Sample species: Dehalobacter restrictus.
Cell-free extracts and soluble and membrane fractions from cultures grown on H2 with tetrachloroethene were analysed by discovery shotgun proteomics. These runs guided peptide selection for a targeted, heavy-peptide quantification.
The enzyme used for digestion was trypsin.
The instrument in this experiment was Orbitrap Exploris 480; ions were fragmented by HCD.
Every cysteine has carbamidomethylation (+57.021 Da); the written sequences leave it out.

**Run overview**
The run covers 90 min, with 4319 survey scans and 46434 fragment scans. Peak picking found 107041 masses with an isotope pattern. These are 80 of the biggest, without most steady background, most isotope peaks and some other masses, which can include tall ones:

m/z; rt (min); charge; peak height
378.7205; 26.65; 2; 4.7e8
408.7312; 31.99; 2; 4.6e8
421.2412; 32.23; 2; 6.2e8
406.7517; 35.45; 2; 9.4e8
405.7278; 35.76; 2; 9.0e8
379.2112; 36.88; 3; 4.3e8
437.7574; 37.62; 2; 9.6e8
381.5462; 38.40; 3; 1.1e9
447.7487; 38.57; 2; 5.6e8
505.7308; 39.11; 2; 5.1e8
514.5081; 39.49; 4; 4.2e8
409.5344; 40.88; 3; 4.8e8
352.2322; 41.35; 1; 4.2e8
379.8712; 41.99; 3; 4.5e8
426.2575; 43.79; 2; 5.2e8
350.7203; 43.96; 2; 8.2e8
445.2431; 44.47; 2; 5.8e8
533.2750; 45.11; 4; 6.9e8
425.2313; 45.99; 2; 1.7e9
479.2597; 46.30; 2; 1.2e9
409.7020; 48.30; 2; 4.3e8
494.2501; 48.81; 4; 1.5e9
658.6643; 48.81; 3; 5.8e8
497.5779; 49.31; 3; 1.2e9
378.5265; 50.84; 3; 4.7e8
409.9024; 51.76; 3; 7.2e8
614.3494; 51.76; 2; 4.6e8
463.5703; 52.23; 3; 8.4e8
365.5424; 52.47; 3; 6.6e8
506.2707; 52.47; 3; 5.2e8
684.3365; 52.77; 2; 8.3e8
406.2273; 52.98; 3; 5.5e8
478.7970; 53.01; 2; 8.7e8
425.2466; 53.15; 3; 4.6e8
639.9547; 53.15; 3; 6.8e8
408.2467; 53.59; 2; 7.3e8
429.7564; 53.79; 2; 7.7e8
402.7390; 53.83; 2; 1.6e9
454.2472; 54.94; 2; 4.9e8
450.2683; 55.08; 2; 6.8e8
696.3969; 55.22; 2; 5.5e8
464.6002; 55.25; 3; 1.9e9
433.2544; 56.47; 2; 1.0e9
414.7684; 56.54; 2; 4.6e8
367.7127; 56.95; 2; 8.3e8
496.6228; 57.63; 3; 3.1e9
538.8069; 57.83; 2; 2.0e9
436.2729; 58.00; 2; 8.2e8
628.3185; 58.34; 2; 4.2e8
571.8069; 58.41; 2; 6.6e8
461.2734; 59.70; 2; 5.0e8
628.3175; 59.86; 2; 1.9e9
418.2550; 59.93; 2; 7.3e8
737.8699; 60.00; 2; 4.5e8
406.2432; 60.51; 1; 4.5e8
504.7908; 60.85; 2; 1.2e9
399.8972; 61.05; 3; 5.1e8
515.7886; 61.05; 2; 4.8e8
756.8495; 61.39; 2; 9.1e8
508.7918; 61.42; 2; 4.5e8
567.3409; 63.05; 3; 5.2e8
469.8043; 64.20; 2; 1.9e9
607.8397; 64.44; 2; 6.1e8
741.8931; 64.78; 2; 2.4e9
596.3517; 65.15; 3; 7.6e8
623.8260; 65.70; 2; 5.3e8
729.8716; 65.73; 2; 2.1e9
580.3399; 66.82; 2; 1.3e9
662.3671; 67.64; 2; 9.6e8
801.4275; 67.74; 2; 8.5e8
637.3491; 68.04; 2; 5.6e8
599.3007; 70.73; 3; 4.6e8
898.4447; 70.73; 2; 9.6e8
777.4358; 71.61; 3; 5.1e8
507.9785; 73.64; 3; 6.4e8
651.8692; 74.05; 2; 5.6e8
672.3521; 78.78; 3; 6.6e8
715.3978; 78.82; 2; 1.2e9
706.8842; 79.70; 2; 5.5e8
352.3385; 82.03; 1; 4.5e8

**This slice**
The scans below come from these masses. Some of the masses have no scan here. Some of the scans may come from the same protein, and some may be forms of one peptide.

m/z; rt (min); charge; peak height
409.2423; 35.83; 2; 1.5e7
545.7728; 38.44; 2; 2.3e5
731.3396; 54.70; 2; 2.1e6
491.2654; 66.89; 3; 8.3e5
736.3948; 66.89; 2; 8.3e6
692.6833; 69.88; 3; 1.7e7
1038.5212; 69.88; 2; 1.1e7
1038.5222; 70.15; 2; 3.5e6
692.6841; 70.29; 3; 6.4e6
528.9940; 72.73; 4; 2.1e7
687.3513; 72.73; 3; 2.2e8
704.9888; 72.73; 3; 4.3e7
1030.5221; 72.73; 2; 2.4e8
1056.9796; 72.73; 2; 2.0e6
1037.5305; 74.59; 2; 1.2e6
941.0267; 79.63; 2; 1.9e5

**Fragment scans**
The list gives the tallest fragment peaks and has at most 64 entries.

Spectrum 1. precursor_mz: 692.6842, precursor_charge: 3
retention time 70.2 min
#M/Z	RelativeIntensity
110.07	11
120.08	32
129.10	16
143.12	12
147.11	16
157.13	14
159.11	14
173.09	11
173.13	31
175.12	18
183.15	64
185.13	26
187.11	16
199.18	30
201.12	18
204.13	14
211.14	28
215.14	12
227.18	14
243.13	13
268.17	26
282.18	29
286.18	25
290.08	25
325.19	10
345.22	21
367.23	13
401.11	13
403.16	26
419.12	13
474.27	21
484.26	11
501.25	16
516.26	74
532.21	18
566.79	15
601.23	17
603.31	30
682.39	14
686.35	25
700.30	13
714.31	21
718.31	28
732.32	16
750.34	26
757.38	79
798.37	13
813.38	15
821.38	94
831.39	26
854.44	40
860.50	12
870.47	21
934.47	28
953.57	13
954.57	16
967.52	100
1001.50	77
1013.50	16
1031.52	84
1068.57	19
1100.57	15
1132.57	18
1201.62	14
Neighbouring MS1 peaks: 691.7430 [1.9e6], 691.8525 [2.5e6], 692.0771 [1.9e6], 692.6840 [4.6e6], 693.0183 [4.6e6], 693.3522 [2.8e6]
Candidate peptides:
* VSIECELITPIAM[+15.9949]EEGLR (confidence 0.99)
Source protein: Elongation factor Tu (tuf, A0A857DGL7)
Identified fragments: {"175.12": "y1", "345.22": "y3", "474.27": "y4", "603.31": "y5", "750.34": "y6", "821.38": "y7", "934.47": "y8", "1031.52": "y9", "516.26": "y9^2", "1132.57": "y10", "566.79": "y10^2", "187.11": "b2", "718.31": "b6", "831.39": "b7", "686.35": "y6-CH4SO", "757.38": "y7-CH4SO", "870.47": "y8-CH4SO", "967.52": "y9-CH4SO", "1013.50": "y9-H2O", "484.26": "y9-CH4SO^2", "1068.57": "y10-CH4SO", "282.18": "b3-H2O", "700.30": "b6-H2O", "813.38": "b7-H2O", "159.11": "a2", "401.11": "internal-ECE-H2O", "403.16": "internal-IEC", "419.12": "internal-ECE", "532.21": "internal-IECE"}

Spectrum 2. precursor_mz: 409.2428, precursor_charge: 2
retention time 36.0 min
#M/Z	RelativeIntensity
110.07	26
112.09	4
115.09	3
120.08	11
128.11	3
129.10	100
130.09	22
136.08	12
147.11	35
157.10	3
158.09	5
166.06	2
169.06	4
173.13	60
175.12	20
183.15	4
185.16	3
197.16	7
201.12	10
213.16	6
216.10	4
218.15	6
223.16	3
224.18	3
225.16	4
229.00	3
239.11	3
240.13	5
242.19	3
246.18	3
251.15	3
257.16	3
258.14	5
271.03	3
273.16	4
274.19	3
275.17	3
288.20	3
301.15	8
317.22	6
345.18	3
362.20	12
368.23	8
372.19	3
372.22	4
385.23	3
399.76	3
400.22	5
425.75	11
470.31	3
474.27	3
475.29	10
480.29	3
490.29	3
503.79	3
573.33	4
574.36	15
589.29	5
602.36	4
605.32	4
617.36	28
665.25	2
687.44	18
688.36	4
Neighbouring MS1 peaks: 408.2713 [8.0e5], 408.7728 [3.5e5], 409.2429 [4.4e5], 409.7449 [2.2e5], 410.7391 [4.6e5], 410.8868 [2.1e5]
Candidate peptides:
* TVGSGVVAK (confidence 0.99)
Source protein: Elongation factor Tu (tuf, A0A857DGL7)
Identified fragments: {"147.11": "y1", "218.15": "y2", "317.22": "y3", "617.36": "y7", "201.12": "b2", "258.14": "b3", "345.18": "b4", "129.10": "y1-H2O", "130.09": "y1-NH3", "240.13": "b3-H2O", "173.13": "a2", "301.15": "internal-VGSG"}

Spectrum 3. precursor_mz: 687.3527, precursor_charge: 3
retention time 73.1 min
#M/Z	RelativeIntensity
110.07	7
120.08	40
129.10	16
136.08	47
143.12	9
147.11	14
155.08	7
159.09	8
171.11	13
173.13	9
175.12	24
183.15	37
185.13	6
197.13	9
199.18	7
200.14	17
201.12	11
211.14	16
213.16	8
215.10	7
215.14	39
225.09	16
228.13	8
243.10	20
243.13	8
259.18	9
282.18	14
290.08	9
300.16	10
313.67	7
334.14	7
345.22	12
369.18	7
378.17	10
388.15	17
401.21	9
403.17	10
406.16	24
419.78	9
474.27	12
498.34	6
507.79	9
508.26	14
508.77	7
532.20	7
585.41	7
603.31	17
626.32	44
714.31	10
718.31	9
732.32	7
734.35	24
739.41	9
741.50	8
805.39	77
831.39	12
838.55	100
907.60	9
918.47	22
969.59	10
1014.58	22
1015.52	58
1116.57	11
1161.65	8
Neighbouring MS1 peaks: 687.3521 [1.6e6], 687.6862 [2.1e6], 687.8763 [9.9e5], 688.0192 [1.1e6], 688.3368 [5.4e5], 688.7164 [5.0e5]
Relative to scan 1, this peptide measures about 15.99 Da lighter. Shared peaks include scan 1's b6, b7, y1, y3, y4 and y5. Moved by the same mass, divided by the ion's charge: scan 1's y6 to 734.35, y7 to 805.39, y8 to 918.47, y9 to 1015.52, y9^2 to 508.26.
Candidate peptides:
* VSIECELITPIAMEEGLR (confidence 0.99)
Source protein: Elongation factor Tu (tuf, A0A857DGL7)
Identified fragments: {"175.12": "y1", "345.22": "y3", "474.27": "y4", "603.31": "y5", "734.35": "y6", "805.39": "y7", "918.47": "y8", "1015.52": "y9", "508.26": "y9^2", "1116.57": "y10", "718.31": "b6", "831.39": "b7", "282.18": "b3-H2O", "300.16": "internal-EGL", "403.17": "internal-IEC", "532.20": "internal-IECE"}

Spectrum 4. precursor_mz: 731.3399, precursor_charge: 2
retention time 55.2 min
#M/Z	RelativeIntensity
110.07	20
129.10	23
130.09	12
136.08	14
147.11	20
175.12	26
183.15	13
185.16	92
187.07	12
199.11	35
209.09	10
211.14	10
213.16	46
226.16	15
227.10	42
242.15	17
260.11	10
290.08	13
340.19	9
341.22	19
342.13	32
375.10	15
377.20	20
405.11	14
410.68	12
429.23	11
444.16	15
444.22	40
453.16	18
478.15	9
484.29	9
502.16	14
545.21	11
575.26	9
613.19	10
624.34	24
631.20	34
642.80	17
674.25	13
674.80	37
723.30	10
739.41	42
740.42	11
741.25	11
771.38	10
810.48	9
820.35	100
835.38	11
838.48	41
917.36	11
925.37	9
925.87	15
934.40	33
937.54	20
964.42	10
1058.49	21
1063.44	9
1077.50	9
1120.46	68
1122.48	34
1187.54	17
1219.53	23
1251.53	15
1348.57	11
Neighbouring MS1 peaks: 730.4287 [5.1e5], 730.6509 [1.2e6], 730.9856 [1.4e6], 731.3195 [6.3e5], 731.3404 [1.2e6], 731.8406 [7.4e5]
Candidate peptides:
* LPEGTEM[+15.9949]IMPGDR (confidence 0.98)
Source protein: Elongation factor Tu (tuf, A0A857DGL7)
Identified fragments: {"175.12": "y1", "444.22": "y4", "575.26": "y5", "835.38": "y7", "964.42": "y8", "1251.53": "y11", "674.80": "y12^2", "211.14": "b2", "340.19": "b3", "771.38": "y7-CH4SO", "1058.49": "y10-CH4SO", "1187.54": "y11-CH4SO", "642.80": "y12-CH4SO^2", "183.15": "a2"}
Probably co-isolated: RLVDSPAVVLSSYGTHSM[+15.9949]QK, charge 3, m/z 731.04; its peaks: y1 147.11, b4 484.29, b7 739.41, b8 838.48, b9 937.54

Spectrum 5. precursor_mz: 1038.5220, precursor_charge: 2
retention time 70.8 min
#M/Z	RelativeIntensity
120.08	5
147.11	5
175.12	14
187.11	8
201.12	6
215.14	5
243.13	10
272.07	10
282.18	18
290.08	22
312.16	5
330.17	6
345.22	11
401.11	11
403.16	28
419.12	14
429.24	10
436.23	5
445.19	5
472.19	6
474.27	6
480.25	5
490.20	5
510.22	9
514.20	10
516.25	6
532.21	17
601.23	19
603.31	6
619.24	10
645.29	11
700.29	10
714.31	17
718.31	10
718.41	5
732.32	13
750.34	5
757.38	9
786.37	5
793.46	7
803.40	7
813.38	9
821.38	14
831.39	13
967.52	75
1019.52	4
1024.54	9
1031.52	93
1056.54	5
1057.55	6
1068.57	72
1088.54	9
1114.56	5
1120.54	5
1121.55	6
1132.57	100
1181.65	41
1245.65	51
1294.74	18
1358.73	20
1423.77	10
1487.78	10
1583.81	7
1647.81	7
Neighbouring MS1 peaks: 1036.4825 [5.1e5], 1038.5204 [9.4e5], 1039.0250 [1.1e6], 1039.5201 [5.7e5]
Same neutral mass as scan 1, at another charge. Recurring here: that scan's y1, y3, y4, y5, y6, y7, y9 and y10.
Candidate peptides:
* VSIECELITPIAM[+15.9949]EEGLR (confidence 0.99)
Source protein: Elongation factor Tu (tuf, A0A857DGL7)
Identified fragments: {"175.12": "y1", "345.22": "y3", "474.27": "y4", "603.31": "y5", "750.34": "y6", "821.38": "y7", "1031.52": "y9", "1132.57": "y10", "1245.65": "y11", "1358.73": "y12", "1487.78": "y13", "1647.81": "y14", "187.11": "b2", "429.24": "b4", "718.31": "b6", "831.39": "b7", "757.38": "y7-CH4SO", "967.52": "y9-CH4SO", "1068.57": "y10-CH4SO", "1114.56": "y10-H2O", "1181.65": "y11-CH4SO", "1294.74": "y12-CH4SO", "1423.77": "y13-CH4SO", "1583.81": "y14-CH4SO", "282.18": "b3-H2O", "700.29": "b6-H2O", "813.38": "b7-H2O", "803.40": "a7", "201.12": "internal-SI", "215.14": "internal-IT", "243.13": "internal-IE", "272.07": "internal-EC-H2O", "290.08": "internal-EC", "312.16": "internal-SIE-H2O", "330.17": "internal-SIE", "401.11": "internal-ECE-H2O", "403.16": "internal-IEC", "419.12": "internal-ECE", "490.20": "internal-SIEC", "516.25": "internal-CELI", "532.21": "internal-IECE"}

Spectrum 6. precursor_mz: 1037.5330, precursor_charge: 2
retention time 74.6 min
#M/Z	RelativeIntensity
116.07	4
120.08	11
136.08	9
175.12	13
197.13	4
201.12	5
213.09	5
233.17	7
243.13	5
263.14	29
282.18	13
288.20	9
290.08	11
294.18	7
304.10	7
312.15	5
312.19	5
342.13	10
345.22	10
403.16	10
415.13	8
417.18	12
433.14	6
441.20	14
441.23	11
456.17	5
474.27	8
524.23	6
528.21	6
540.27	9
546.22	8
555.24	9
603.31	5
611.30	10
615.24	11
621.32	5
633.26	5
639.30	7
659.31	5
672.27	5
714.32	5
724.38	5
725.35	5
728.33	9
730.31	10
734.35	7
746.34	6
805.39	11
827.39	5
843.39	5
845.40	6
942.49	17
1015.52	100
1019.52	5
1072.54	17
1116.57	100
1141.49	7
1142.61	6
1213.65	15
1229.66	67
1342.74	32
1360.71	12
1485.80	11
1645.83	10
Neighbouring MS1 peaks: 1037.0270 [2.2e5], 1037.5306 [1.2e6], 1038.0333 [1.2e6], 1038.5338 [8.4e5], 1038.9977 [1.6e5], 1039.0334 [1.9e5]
Compared with scan 3, this peptide measures about 14.02 Da heavier. Recurring here: scan 3's y1, y3, y4, y5, y6, y7, y9 and y10. Moved by the same mass: that scan's b7 to 845.40.
Candidate peptides:
* VSIECE[+14.0157]LITPIAMEEGLR (confidence 0.90)
Source protein: Elongation factor Tu (tuf, A0A857DGL7)
Identified fragments: {"175.12": "y1", "288.20": "y2", "345.22": "y3", "474.27": "y4", "603.31": "y5", "734.35": "y6", "805.39": "y7", "1015.52": "y9", "1116.57": "y10", "1229.66": "y11", "1342.74": "y12", "1485.80": "y13", "1645.83": "y14", "845.40": "b7", "282.18": "b3-H2O", "714.32": "b6-H2O", "827.39": "b7-H2O", "201.12": "internal-SI", "243.13": "internal-IE", "290.08": "internal-EC", "294.18": "internal-ITP-H2O", "304.10": "internal-CE[+14.0157]", "312.19": "internal-ITP", "403.16": "internal-IEC", "415.13": "internal-ECE[+14.0157]-H2O", "417.18": "internal-CE[+14.0157]L", "433.14": "internal-ECE[+14.0157]", "546.22": "internal-IECE[+14.0157]"}

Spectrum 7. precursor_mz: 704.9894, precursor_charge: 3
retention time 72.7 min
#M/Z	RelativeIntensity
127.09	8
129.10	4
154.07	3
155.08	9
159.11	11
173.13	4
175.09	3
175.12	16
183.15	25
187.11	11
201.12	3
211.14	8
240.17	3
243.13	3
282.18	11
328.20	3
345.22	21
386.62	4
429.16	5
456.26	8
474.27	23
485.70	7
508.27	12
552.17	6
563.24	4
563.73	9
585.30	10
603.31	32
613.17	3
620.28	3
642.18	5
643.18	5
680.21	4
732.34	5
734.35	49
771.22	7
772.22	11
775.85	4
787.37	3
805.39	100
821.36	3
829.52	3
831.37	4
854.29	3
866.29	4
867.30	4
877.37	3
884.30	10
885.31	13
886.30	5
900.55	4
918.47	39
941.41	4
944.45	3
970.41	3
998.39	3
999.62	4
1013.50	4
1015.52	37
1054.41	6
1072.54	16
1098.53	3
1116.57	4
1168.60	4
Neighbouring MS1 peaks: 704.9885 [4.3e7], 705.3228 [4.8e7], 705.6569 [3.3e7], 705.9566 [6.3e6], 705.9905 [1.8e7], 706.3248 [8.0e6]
Compared with scan 3, the neutral mass is about 52.91 Da heavier. Recurring here: scan 3's y4, y5, y6, y7, y8, y9, y9^2 and y10. Shifted by that mass: scan 3's b6 to 771.22, b7 to 884.30.
Candidate peptides:
* VSIECELITPIAMEEGLR + an iron(III) ion in place of three protons (+52.911 Da) (site open) (confidence 0.90)
Source protein: Elongation factor Tu (tuf, A0A857DGL7)
Identified fragments: {"175.12": "y1", "345.22": "y3", "474.27": "y4", "603.31": "y5", "734.35": "y6", "805.39": "y7", "918.47": "y8", "1015.52": "y9", "508.27": "y9^2", "1116.57": "y10", "187.11": "b2", "642.18": "b5", "771.22": "b6", "884.30": "b7", "328.20": "y3-NH3", "456.26": "y4-H2O", "585.30": "y5-H2O", "787.37": "y7-H2O", "282.18": "b3-H2O", "866.29": "b7-H2O", "159.11": "a2", "173.13": "internal-SI-CO", "183.15": "internal-PI-CO", "201.12": "internal-SI", "211.14": "internal-PI", "243.13": "internal-EL", "867.30": "b7-H2O iso1"}

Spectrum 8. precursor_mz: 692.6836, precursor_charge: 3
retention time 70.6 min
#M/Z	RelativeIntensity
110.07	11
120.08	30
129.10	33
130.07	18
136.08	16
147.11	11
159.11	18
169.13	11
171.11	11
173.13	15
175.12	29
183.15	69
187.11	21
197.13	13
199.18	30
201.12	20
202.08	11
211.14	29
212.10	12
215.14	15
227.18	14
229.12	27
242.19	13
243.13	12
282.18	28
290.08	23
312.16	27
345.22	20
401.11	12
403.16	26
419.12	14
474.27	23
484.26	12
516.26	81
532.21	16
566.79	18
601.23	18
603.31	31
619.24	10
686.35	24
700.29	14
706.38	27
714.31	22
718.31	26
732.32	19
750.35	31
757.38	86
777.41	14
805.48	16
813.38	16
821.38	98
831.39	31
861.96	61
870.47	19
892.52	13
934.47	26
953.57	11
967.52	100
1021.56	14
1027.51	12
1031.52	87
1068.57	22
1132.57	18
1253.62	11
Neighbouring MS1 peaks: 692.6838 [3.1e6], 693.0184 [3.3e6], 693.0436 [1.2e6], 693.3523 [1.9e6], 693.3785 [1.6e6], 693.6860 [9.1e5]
The same neutral mass as scan 5, at another charge and at about the same time. The peaks in common include that scan's y1, y3, y4, y5, y6, y7, y9 and y10.
Candidate peptides:
* VSIECELITPIAM[+15.9949]EEGLR (confidence 0.99)
Source protein: Elongation factor Tu (tuf, A0A857DGL7)
Identified fragments: {"175.12": "y1", "345.22": "y3", "474.27": "y4", "603.31": "y5", "750.35": "y6", "821.38": "y7", "934.47": "y8", "1031.52": "y9", "516.26": "y9^2", "1132.57": "y10", "566.79": "y10^2", "187.11": "b2", "718.31": "b6", "831.39": "b7", "686.35": "y6-CH4SO", "757.38": "y7-CH4SO", "870.47": "y8-CH4SO", "967.52": "y9-CH4SO", "484.26": "y9-CH4SO^2", "1068.57": "y10-CH4SO", "282.18": "b3-H2O", "700.29": "b6-H2O", "813.38": "b7-H2O", "1027.51": "b9-H2O", "159.11": "a2", "401.11": "internal-ECE-H2O", "403.16": "internal-IEC", "419.12": "internal-ECE", "532.21": "internal-IECE"}

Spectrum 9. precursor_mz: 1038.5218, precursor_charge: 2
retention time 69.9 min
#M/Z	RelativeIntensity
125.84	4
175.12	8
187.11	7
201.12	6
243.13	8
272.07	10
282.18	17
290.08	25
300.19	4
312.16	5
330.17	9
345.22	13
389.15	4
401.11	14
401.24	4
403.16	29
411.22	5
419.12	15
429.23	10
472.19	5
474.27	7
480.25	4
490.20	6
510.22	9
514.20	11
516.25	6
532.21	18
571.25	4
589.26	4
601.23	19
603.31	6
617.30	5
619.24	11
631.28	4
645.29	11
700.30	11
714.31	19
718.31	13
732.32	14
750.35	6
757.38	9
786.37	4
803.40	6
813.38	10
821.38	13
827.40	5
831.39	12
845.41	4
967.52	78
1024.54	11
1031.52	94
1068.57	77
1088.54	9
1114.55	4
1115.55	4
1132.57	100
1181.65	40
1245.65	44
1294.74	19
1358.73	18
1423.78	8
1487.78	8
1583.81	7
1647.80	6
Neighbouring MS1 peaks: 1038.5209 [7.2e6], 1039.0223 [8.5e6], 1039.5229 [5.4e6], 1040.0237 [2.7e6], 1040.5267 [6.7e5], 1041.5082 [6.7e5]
Same neutral mass as scan 8, in a different charge state. The peaks in common include scan 8's y1, y3, y4, y5, y6, y7, y9 and y10.
Candidate peptides:
* VSIECELITPIAM[+15.9949]EEGLR (confidence 0.99)
Source protein: Elongation factor Tu (tuf, A0A857DGL7)
Identified fragments: {"175.12": "y1", "345.22": "y3", "474.27": "y4", "603.31": "y5", "750.35": "y6", "821.38": "y7", "1031.52": "y9", "1132.57": "y10", "1245.65": "y11", "1358.73": "y12", "1487.78": "y13", "1647.80": "y14", "187.11": "b2", "300.19": "b3", "429.23": "b4", "589.26": "b5", "718.31": "b6", "831.39": "b7", "757.38": "y7-CH4SO", "967.52": "y9-CH4SO", "1068.57": "y10-CH4SO", "1114.55": "y10-H2O", "1181.65": "y11-CH4SO", "1294.74": "y12-CH4SO", "1423.78": "y13-CH4SO", "1583.81": "y14-CH4SO", "282.18": "b3-H2O", "411.22": "b4-H2O", "571.25": "b5-H2O", "700.30": "b6-H2O", "813.38": "b7-H2O", "401.24": "a4", "803.40": "a7", "201.12": "internal-SI", "243.13": "internal-IE", "272.07": "internal-EC-H2O", "290.08": "internal-EC", "312.16": "internal-SIE-H2O", "330.17": "internal-SIE", "401.11": "internal-ECE-H2O", "403.16": "internal-IEC", "419.12": "internal-ECE", "490.20": "internal-SIEC", "516.25": "internal-CELI", "532.21": "internal-IECE", "1115.55": "y10-H2O iso1"}

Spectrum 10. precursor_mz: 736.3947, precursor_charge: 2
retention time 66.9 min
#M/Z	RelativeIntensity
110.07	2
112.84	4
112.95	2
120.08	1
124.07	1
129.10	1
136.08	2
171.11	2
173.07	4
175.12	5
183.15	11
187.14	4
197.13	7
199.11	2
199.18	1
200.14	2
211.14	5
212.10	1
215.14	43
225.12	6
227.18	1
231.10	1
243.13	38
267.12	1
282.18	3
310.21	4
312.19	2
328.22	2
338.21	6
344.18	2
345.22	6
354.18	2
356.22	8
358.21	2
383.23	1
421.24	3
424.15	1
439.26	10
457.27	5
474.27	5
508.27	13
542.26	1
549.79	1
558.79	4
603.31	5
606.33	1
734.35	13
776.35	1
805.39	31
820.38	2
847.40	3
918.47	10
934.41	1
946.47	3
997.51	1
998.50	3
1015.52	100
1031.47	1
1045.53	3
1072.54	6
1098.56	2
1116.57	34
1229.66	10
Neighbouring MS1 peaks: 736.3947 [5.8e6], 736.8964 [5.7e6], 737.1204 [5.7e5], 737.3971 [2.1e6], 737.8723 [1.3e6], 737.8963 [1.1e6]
Against scan 3, this peptide measures about 588.26 Da lighter. Recurring here: scan 3's y4, y5, y6, y7, y8, y9, y9^2 and y10.
Candidate peptides:
* ELITPIAMEEGLR (confidence 0.99)
Source protein: Elongation factor Tu (tuf, A0A857DGL7)
Identified fragments: {"175.12": "y1", "345.22": "y3", "474.27": "y4", "603.31": "y5", "734.35": "y6", "805.39": "y7", "918.47": "y8", "1015.52": "y9", "508.27": "y9^2", "1116.57": "y10", "558.79": "y10^2", "1229.66": "y11", "243.13": "b2", "356.22": "b3", "457.27": "b4", "997.51": "y9-H2O", "998.50": "y9-NH3", "1098.56": "y10-H2O", "549.79": "y10-H2O^2", "606.33": "y11-H2O^2", "225.12": "b2-H2O", "338.21": "b3-H2O", "439.26": "b4-H2O", "215.14": "a2", "328.22": "a3", "171.11": "internal-GL", "183.15": "internal-PI-CO", "199.11": "internal-TP", "199.18": "internal-LI-CO", "211.14": "internal-PI", "227.18": "internal-LI", "282.18": "internal-PIA", "312.19": "internal-ITP", "383.23": "internal-TPIA", "542.26": "internal-PIAME"}

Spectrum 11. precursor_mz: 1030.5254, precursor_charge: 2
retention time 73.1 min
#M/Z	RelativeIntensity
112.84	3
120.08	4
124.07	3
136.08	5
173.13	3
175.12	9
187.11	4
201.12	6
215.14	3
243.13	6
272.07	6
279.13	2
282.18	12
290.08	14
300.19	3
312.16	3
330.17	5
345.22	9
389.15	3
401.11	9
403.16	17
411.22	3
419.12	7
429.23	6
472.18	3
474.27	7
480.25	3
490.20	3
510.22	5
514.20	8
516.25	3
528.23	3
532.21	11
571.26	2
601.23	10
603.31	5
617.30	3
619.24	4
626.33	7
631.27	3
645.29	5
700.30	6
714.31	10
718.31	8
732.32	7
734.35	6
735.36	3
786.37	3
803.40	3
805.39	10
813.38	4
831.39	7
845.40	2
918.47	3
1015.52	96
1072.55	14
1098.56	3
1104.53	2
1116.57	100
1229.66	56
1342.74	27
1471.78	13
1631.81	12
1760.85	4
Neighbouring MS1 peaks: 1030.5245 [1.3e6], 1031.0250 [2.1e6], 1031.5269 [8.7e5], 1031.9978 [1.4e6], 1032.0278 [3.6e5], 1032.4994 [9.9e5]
The same neutral mass as scan 3, at another charge and at about the same time. Recurring here: scan 3's y3, y4, y5, y6, y7, y8, y9 and y10.
Candidate peptides:
* VSIECELITPIAMEEGLR (confidence 0.99)
Source protein: Elongation factor Tu (tuf, A0A857DGL7)
Identified fragments: {"175.12": "y1", "345.22": "y3", "474.27": "y4", "603.31": "y5", "734.35": "y6", "805.39": "y7", "918.47": "y8", "1015.52": "y9", "1116.57": "y10", "1229.66": "y11", "1342.74": "y12", "1471.78": "y13", "1631.81": "y14", "1760.85": "y15", "187.11": "b2", "300.19": "b3", "429.23": "b4", "718.31": "b6", "831.39": "b7", "1098.56": "y10-H2O", "282.18": "b3-H2O", "411.22": "b4-H2O", "571.26": "b5-H2O", "700.30": "b6-H2O", "813.38": "b7-H2O", "803.40": "a7", "173.13": "internal-SI-CO", "201.12": "internal-SI", "215.14": "internal-IT", "243.13": "internal-IE", "272.07": "internal-EC-H2O", "290.08": "internal-EC", "312.16": "internal-SIE-H2O", "330.17": "internal-SIE", "401.11": "internal-ECE-H2O", "403.16": "internal-IEC", "419.12": "internal-ECE", "490.20": "internal-SIEC", "516.25": "internal-CELI", "532.21": "internal-IECE"}

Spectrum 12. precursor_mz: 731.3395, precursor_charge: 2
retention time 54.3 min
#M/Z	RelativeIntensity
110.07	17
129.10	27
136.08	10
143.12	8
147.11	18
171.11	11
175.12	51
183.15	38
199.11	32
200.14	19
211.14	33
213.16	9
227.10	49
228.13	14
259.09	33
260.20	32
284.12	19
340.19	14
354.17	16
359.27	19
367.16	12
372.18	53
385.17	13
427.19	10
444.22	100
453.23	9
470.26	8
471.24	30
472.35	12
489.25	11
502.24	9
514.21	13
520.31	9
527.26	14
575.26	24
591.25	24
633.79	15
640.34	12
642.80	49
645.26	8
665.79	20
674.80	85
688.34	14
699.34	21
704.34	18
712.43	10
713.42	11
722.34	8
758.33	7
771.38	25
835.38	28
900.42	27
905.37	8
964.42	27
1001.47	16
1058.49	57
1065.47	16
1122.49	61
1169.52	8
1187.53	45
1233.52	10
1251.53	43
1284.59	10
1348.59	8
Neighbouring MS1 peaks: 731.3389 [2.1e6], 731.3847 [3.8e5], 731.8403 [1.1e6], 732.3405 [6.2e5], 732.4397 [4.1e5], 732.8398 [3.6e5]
The same precursor as scan 4. A modification may sit on another residue here, which would move the fragments between the two sites. Shared peaks include scan 4's b2, b3, y1, y4, y7, y8, y11 and y12^2.
Candidate peptides:
* LPEGTEMIM[+15.9949]PGDR (confidence 0.75)
* LPEGTEM[+15.9949]IMPGDR (confidence 0.25)
The site of the modification is ambiguous.
Source protein: Elongation factor Tu (tuf, A0A857DGL7)
Identified fragments (best match): {"175.12": "y1", "444.22": "y4", "591.25": "y5", "704.34": "y6", "835.38": "y7", "964.42": "y8", "1065.47": "y9", "1122.49": "y10", "1251.53": "y11", "1348.59": "y12", "674.80": "y12^2", "211.14": "b2", "340.19": "b3", "758.33": "b7", "427.19": "y4-NH3", "527.26": "y5-CH4SO", "640.34": "y6-CH4SO", "771.38": "y7-CH4SO", "900.42": "y8-CH4SO", "1001.47": "y9-CH4SO", "1058.49": "y10-CH4SO", "1187.53": "y11-CH4SO", "1233.52": "y11-H2O", "1284.59": "y12-CH4SO", "642.80": "y12-CH4SO^2", "665.79": "y12-H2O^2", "183.15": "a2", "699.34": "precursor-CH4SO^2", "722.34": "precursor-H2O^2", "199.11": "internal-PE-CO", "227.10": "internal-PE", "284.12": "internal-PEG", "385.17": "internal-PEGT", "514.21": "internal-PEGTE", "645.26": "internal-PEGTEM"}

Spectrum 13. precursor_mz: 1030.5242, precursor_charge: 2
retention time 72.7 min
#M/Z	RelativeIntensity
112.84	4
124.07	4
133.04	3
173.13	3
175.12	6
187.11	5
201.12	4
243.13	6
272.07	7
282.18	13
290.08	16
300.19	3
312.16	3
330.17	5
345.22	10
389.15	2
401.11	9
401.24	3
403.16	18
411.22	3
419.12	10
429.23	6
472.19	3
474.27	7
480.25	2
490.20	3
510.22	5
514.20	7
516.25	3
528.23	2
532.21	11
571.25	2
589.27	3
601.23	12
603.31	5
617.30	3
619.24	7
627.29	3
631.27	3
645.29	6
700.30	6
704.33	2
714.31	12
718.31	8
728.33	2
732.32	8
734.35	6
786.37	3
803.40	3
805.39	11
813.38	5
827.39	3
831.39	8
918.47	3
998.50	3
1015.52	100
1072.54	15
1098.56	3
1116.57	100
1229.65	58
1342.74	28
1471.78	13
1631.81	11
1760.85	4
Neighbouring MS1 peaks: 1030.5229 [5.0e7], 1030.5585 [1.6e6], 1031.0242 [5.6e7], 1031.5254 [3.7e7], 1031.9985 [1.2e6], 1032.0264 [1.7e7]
The same precursor as scan 11 and at about the same time. The peaks in common include scan 11's y8, y9, y10, y11, y12, y13, y14 and y15.
Candidate peptides:
* VSIECELITPIAMEEGLR (confidence 0.99)
Source protein: Elongation factor Tu (tuf, A0A857DGL7)
Identified fragments: {"175.12": "y1", "345.22": "y3", "474.27": "y4", "603.31": "y5", "734.35": "y6", "805.39": "y7", "918.47": "y8", "1015.52": "y9", "1116.57": "y10", "1229.65": "y11", "1342.74": "y12", "1471.78": "y13", "1631.81": "y14", "1760.85": "y15", "187.11": "b2", "300.19": "b3", "429.23": "b4", "589.27": "b5", "718.31": "b6", "831.39": "b7", "998.50": "y9-NH3", "1098.56": "y10-H2O", "282.18": "b3-H2O", "411.22": "b4-H2O", "571.25": "b5-H2O", "700.30": "b6-H2O", "813.38": "b7-H2O", "401.24": "a4", "803.40": "a7", "173.13": "internal-SI-CO", "201.12": "internal-SI", "243.13": "internal-IE", "272.07": "internal-EC-H2O", "290.08": "internal-EC", "312.16": "internal-SIE-H2O", "330.17": "internal-SIE", "401.11": "internal-ECE-H2O", "403.16": "internal-IEC", "419.12": "internal-ECE", "490.20": "internal-SIEC", "516.25": "internal-CELI", "532.21": "internal-IECE", "133.04": "Imm-C(cam)"}

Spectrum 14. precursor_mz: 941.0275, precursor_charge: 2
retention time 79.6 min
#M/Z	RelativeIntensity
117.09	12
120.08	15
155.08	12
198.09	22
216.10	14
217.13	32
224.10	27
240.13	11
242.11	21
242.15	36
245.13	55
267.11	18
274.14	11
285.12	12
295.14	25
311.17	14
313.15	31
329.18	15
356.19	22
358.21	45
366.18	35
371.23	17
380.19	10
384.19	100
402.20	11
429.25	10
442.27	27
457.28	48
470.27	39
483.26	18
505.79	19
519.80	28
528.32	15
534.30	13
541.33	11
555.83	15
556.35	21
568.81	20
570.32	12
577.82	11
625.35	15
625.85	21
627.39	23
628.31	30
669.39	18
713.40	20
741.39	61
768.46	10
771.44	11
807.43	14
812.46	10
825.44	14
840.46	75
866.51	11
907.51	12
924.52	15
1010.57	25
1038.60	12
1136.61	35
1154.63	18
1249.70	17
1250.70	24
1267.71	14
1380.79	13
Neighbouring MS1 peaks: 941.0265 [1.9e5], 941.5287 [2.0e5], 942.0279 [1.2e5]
Candidate peptides: no confident match

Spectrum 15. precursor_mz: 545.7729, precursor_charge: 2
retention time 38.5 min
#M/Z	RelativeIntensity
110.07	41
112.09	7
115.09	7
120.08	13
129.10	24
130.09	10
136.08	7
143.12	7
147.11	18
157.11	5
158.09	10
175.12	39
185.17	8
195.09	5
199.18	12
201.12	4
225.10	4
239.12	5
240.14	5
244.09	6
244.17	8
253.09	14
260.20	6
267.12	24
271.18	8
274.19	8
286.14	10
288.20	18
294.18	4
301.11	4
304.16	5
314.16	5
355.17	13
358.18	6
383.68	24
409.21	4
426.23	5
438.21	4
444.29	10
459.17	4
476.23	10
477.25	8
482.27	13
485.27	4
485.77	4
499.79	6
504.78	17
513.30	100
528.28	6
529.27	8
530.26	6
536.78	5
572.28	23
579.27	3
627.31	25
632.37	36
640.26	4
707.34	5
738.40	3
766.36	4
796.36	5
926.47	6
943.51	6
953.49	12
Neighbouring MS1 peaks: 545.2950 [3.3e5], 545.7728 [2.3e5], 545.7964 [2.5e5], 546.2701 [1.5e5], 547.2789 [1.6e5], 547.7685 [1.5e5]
Candidate peptides: none found

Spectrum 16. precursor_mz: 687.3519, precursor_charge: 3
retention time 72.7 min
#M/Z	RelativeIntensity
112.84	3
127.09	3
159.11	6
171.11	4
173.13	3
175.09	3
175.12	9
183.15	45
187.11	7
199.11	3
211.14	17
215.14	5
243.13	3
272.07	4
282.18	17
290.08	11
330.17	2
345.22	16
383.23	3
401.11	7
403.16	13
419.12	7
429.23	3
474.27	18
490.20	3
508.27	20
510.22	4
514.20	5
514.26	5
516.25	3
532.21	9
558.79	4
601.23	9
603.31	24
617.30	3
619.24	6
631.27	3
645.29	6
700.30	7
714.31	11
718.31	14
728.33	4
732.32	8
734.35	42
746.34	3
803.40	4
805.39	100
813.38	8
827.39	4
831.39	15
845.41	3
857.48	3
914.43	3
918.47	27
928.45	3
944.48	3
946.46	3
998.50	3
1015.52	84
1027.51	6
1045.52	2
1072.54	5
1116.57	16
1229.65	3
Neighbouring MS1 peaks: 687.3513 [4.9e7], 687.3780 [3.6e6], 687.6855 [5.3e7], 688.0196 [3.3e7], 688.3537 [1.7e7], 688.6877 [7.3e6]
Same neutral mass as scan 13, in a different charge state and at about the same time. Recurring here: scan 13's y4, y5, y6, y7, y8, y9, y10 and y11.
Candidate peptides:
* VSIECELITPIAMEEGLR (confidence 0.99)
Source protein: Elongation factor Tu (tuf, A0A857DGL7)
Identified fragments: {"175.12": "y1", "345.22": "y3", "474.27": "y4", "603.31": "y5", "734.35": "y6", "805.39": "y7", "918.47": "y8", "1015.52": "y9", "508.27": "y9^2", "1116.57": "y10", "558.79": "y10^2", "1229.65": "y11", "187.11": "b2", "429.23": "b4", "718.31": "b6", "831.39": "b7", "944.48": "b8", "1045.52": "b9", "998.50": "y9-NH3", "282.18": "b3-H2O", "700.30": "b6-H2O", "813.38": "b7-H2O", "1027.51": "b9-H2O", "159.11": "a2", "803.40": "a7", "171.11": "internal-GL", "183.15": "internal-PI-CO", "199.11": "internal-TP", "211.14": "internal-PI", "215.14": "internal-IT", "243.13": "internal-IE", "272.07": "internal-EC-H2O", "290.08": "internal-EC", "330.17": "internal-SIE", "383.23": "internal-TPIA", "401.11": "internal-ECE-H2O", "403.16": "internal-IEC", "419.12": "internal-ECE", "490.20": "internal-SIEC", "516.25": "internal-CELI", "532.21": "internal-IECE"}

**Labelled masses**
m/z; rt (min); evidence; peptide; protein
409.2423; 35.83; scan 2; TVGSGVVAK; tuf
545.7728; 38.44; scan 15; no label; -
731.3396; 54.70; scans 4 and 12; LPEGTEM[+15.9949]IMPGDR; tuf
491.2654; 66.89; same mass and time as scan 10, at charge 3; ELITPIAMEEGLR; tuf
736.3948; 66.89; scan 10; ELITPIAMEEGLR; tuf
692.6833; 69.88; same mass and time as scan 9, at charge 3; VSIECELITPIAM[+15.9949]EEGLR; tuf
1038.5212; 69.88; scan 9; VSIECELITPIAM[+15.9949]EEGLR; tuf
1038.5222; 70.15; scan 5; VSIECELITPIAM[+15.9949]EEGLR; tuf
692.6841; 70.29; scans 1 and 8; VSIECELITPIAM[+15.9949]EEGLR; tuf
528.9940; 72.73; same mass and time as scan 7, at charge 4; VSIECELITPIAMEEGLR and an iron(III) ion in place of three protons (+52.911 Da), position not fixed by the fragments; tuf
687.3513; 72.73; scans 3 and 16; VSIECELITPIAMEEGLR; tuf
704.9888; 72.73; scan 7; VSIECELITPIAMEEGLR and an iron(III) ion in place of three protons (+52.911 Da), position not fixed by the fragments; tuf
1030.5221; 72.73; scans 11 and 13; VSIECELITPIAMEEGLR; tuf
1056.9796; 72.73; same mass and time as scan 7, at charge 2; VSIECELITPIAMEEGLR and an iron(III) ion in place of three protons (+52.911 Da), position not fixed by the fragments; tuf
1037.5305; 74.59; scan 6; VSIECE[+14.0157]LITPIAMEEGLR; tuf
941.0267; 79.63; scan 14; no label; -

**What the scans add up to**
- Scans 1, 2, 3, 4, 5, 6, 7, 8, 9, 10, 11, 12, 13 and 16: 4 peptides of Elongation factor Tu (tuf, A0A857DGL7). These scans cover residues 350-380 and 389-397 of its 400 residues.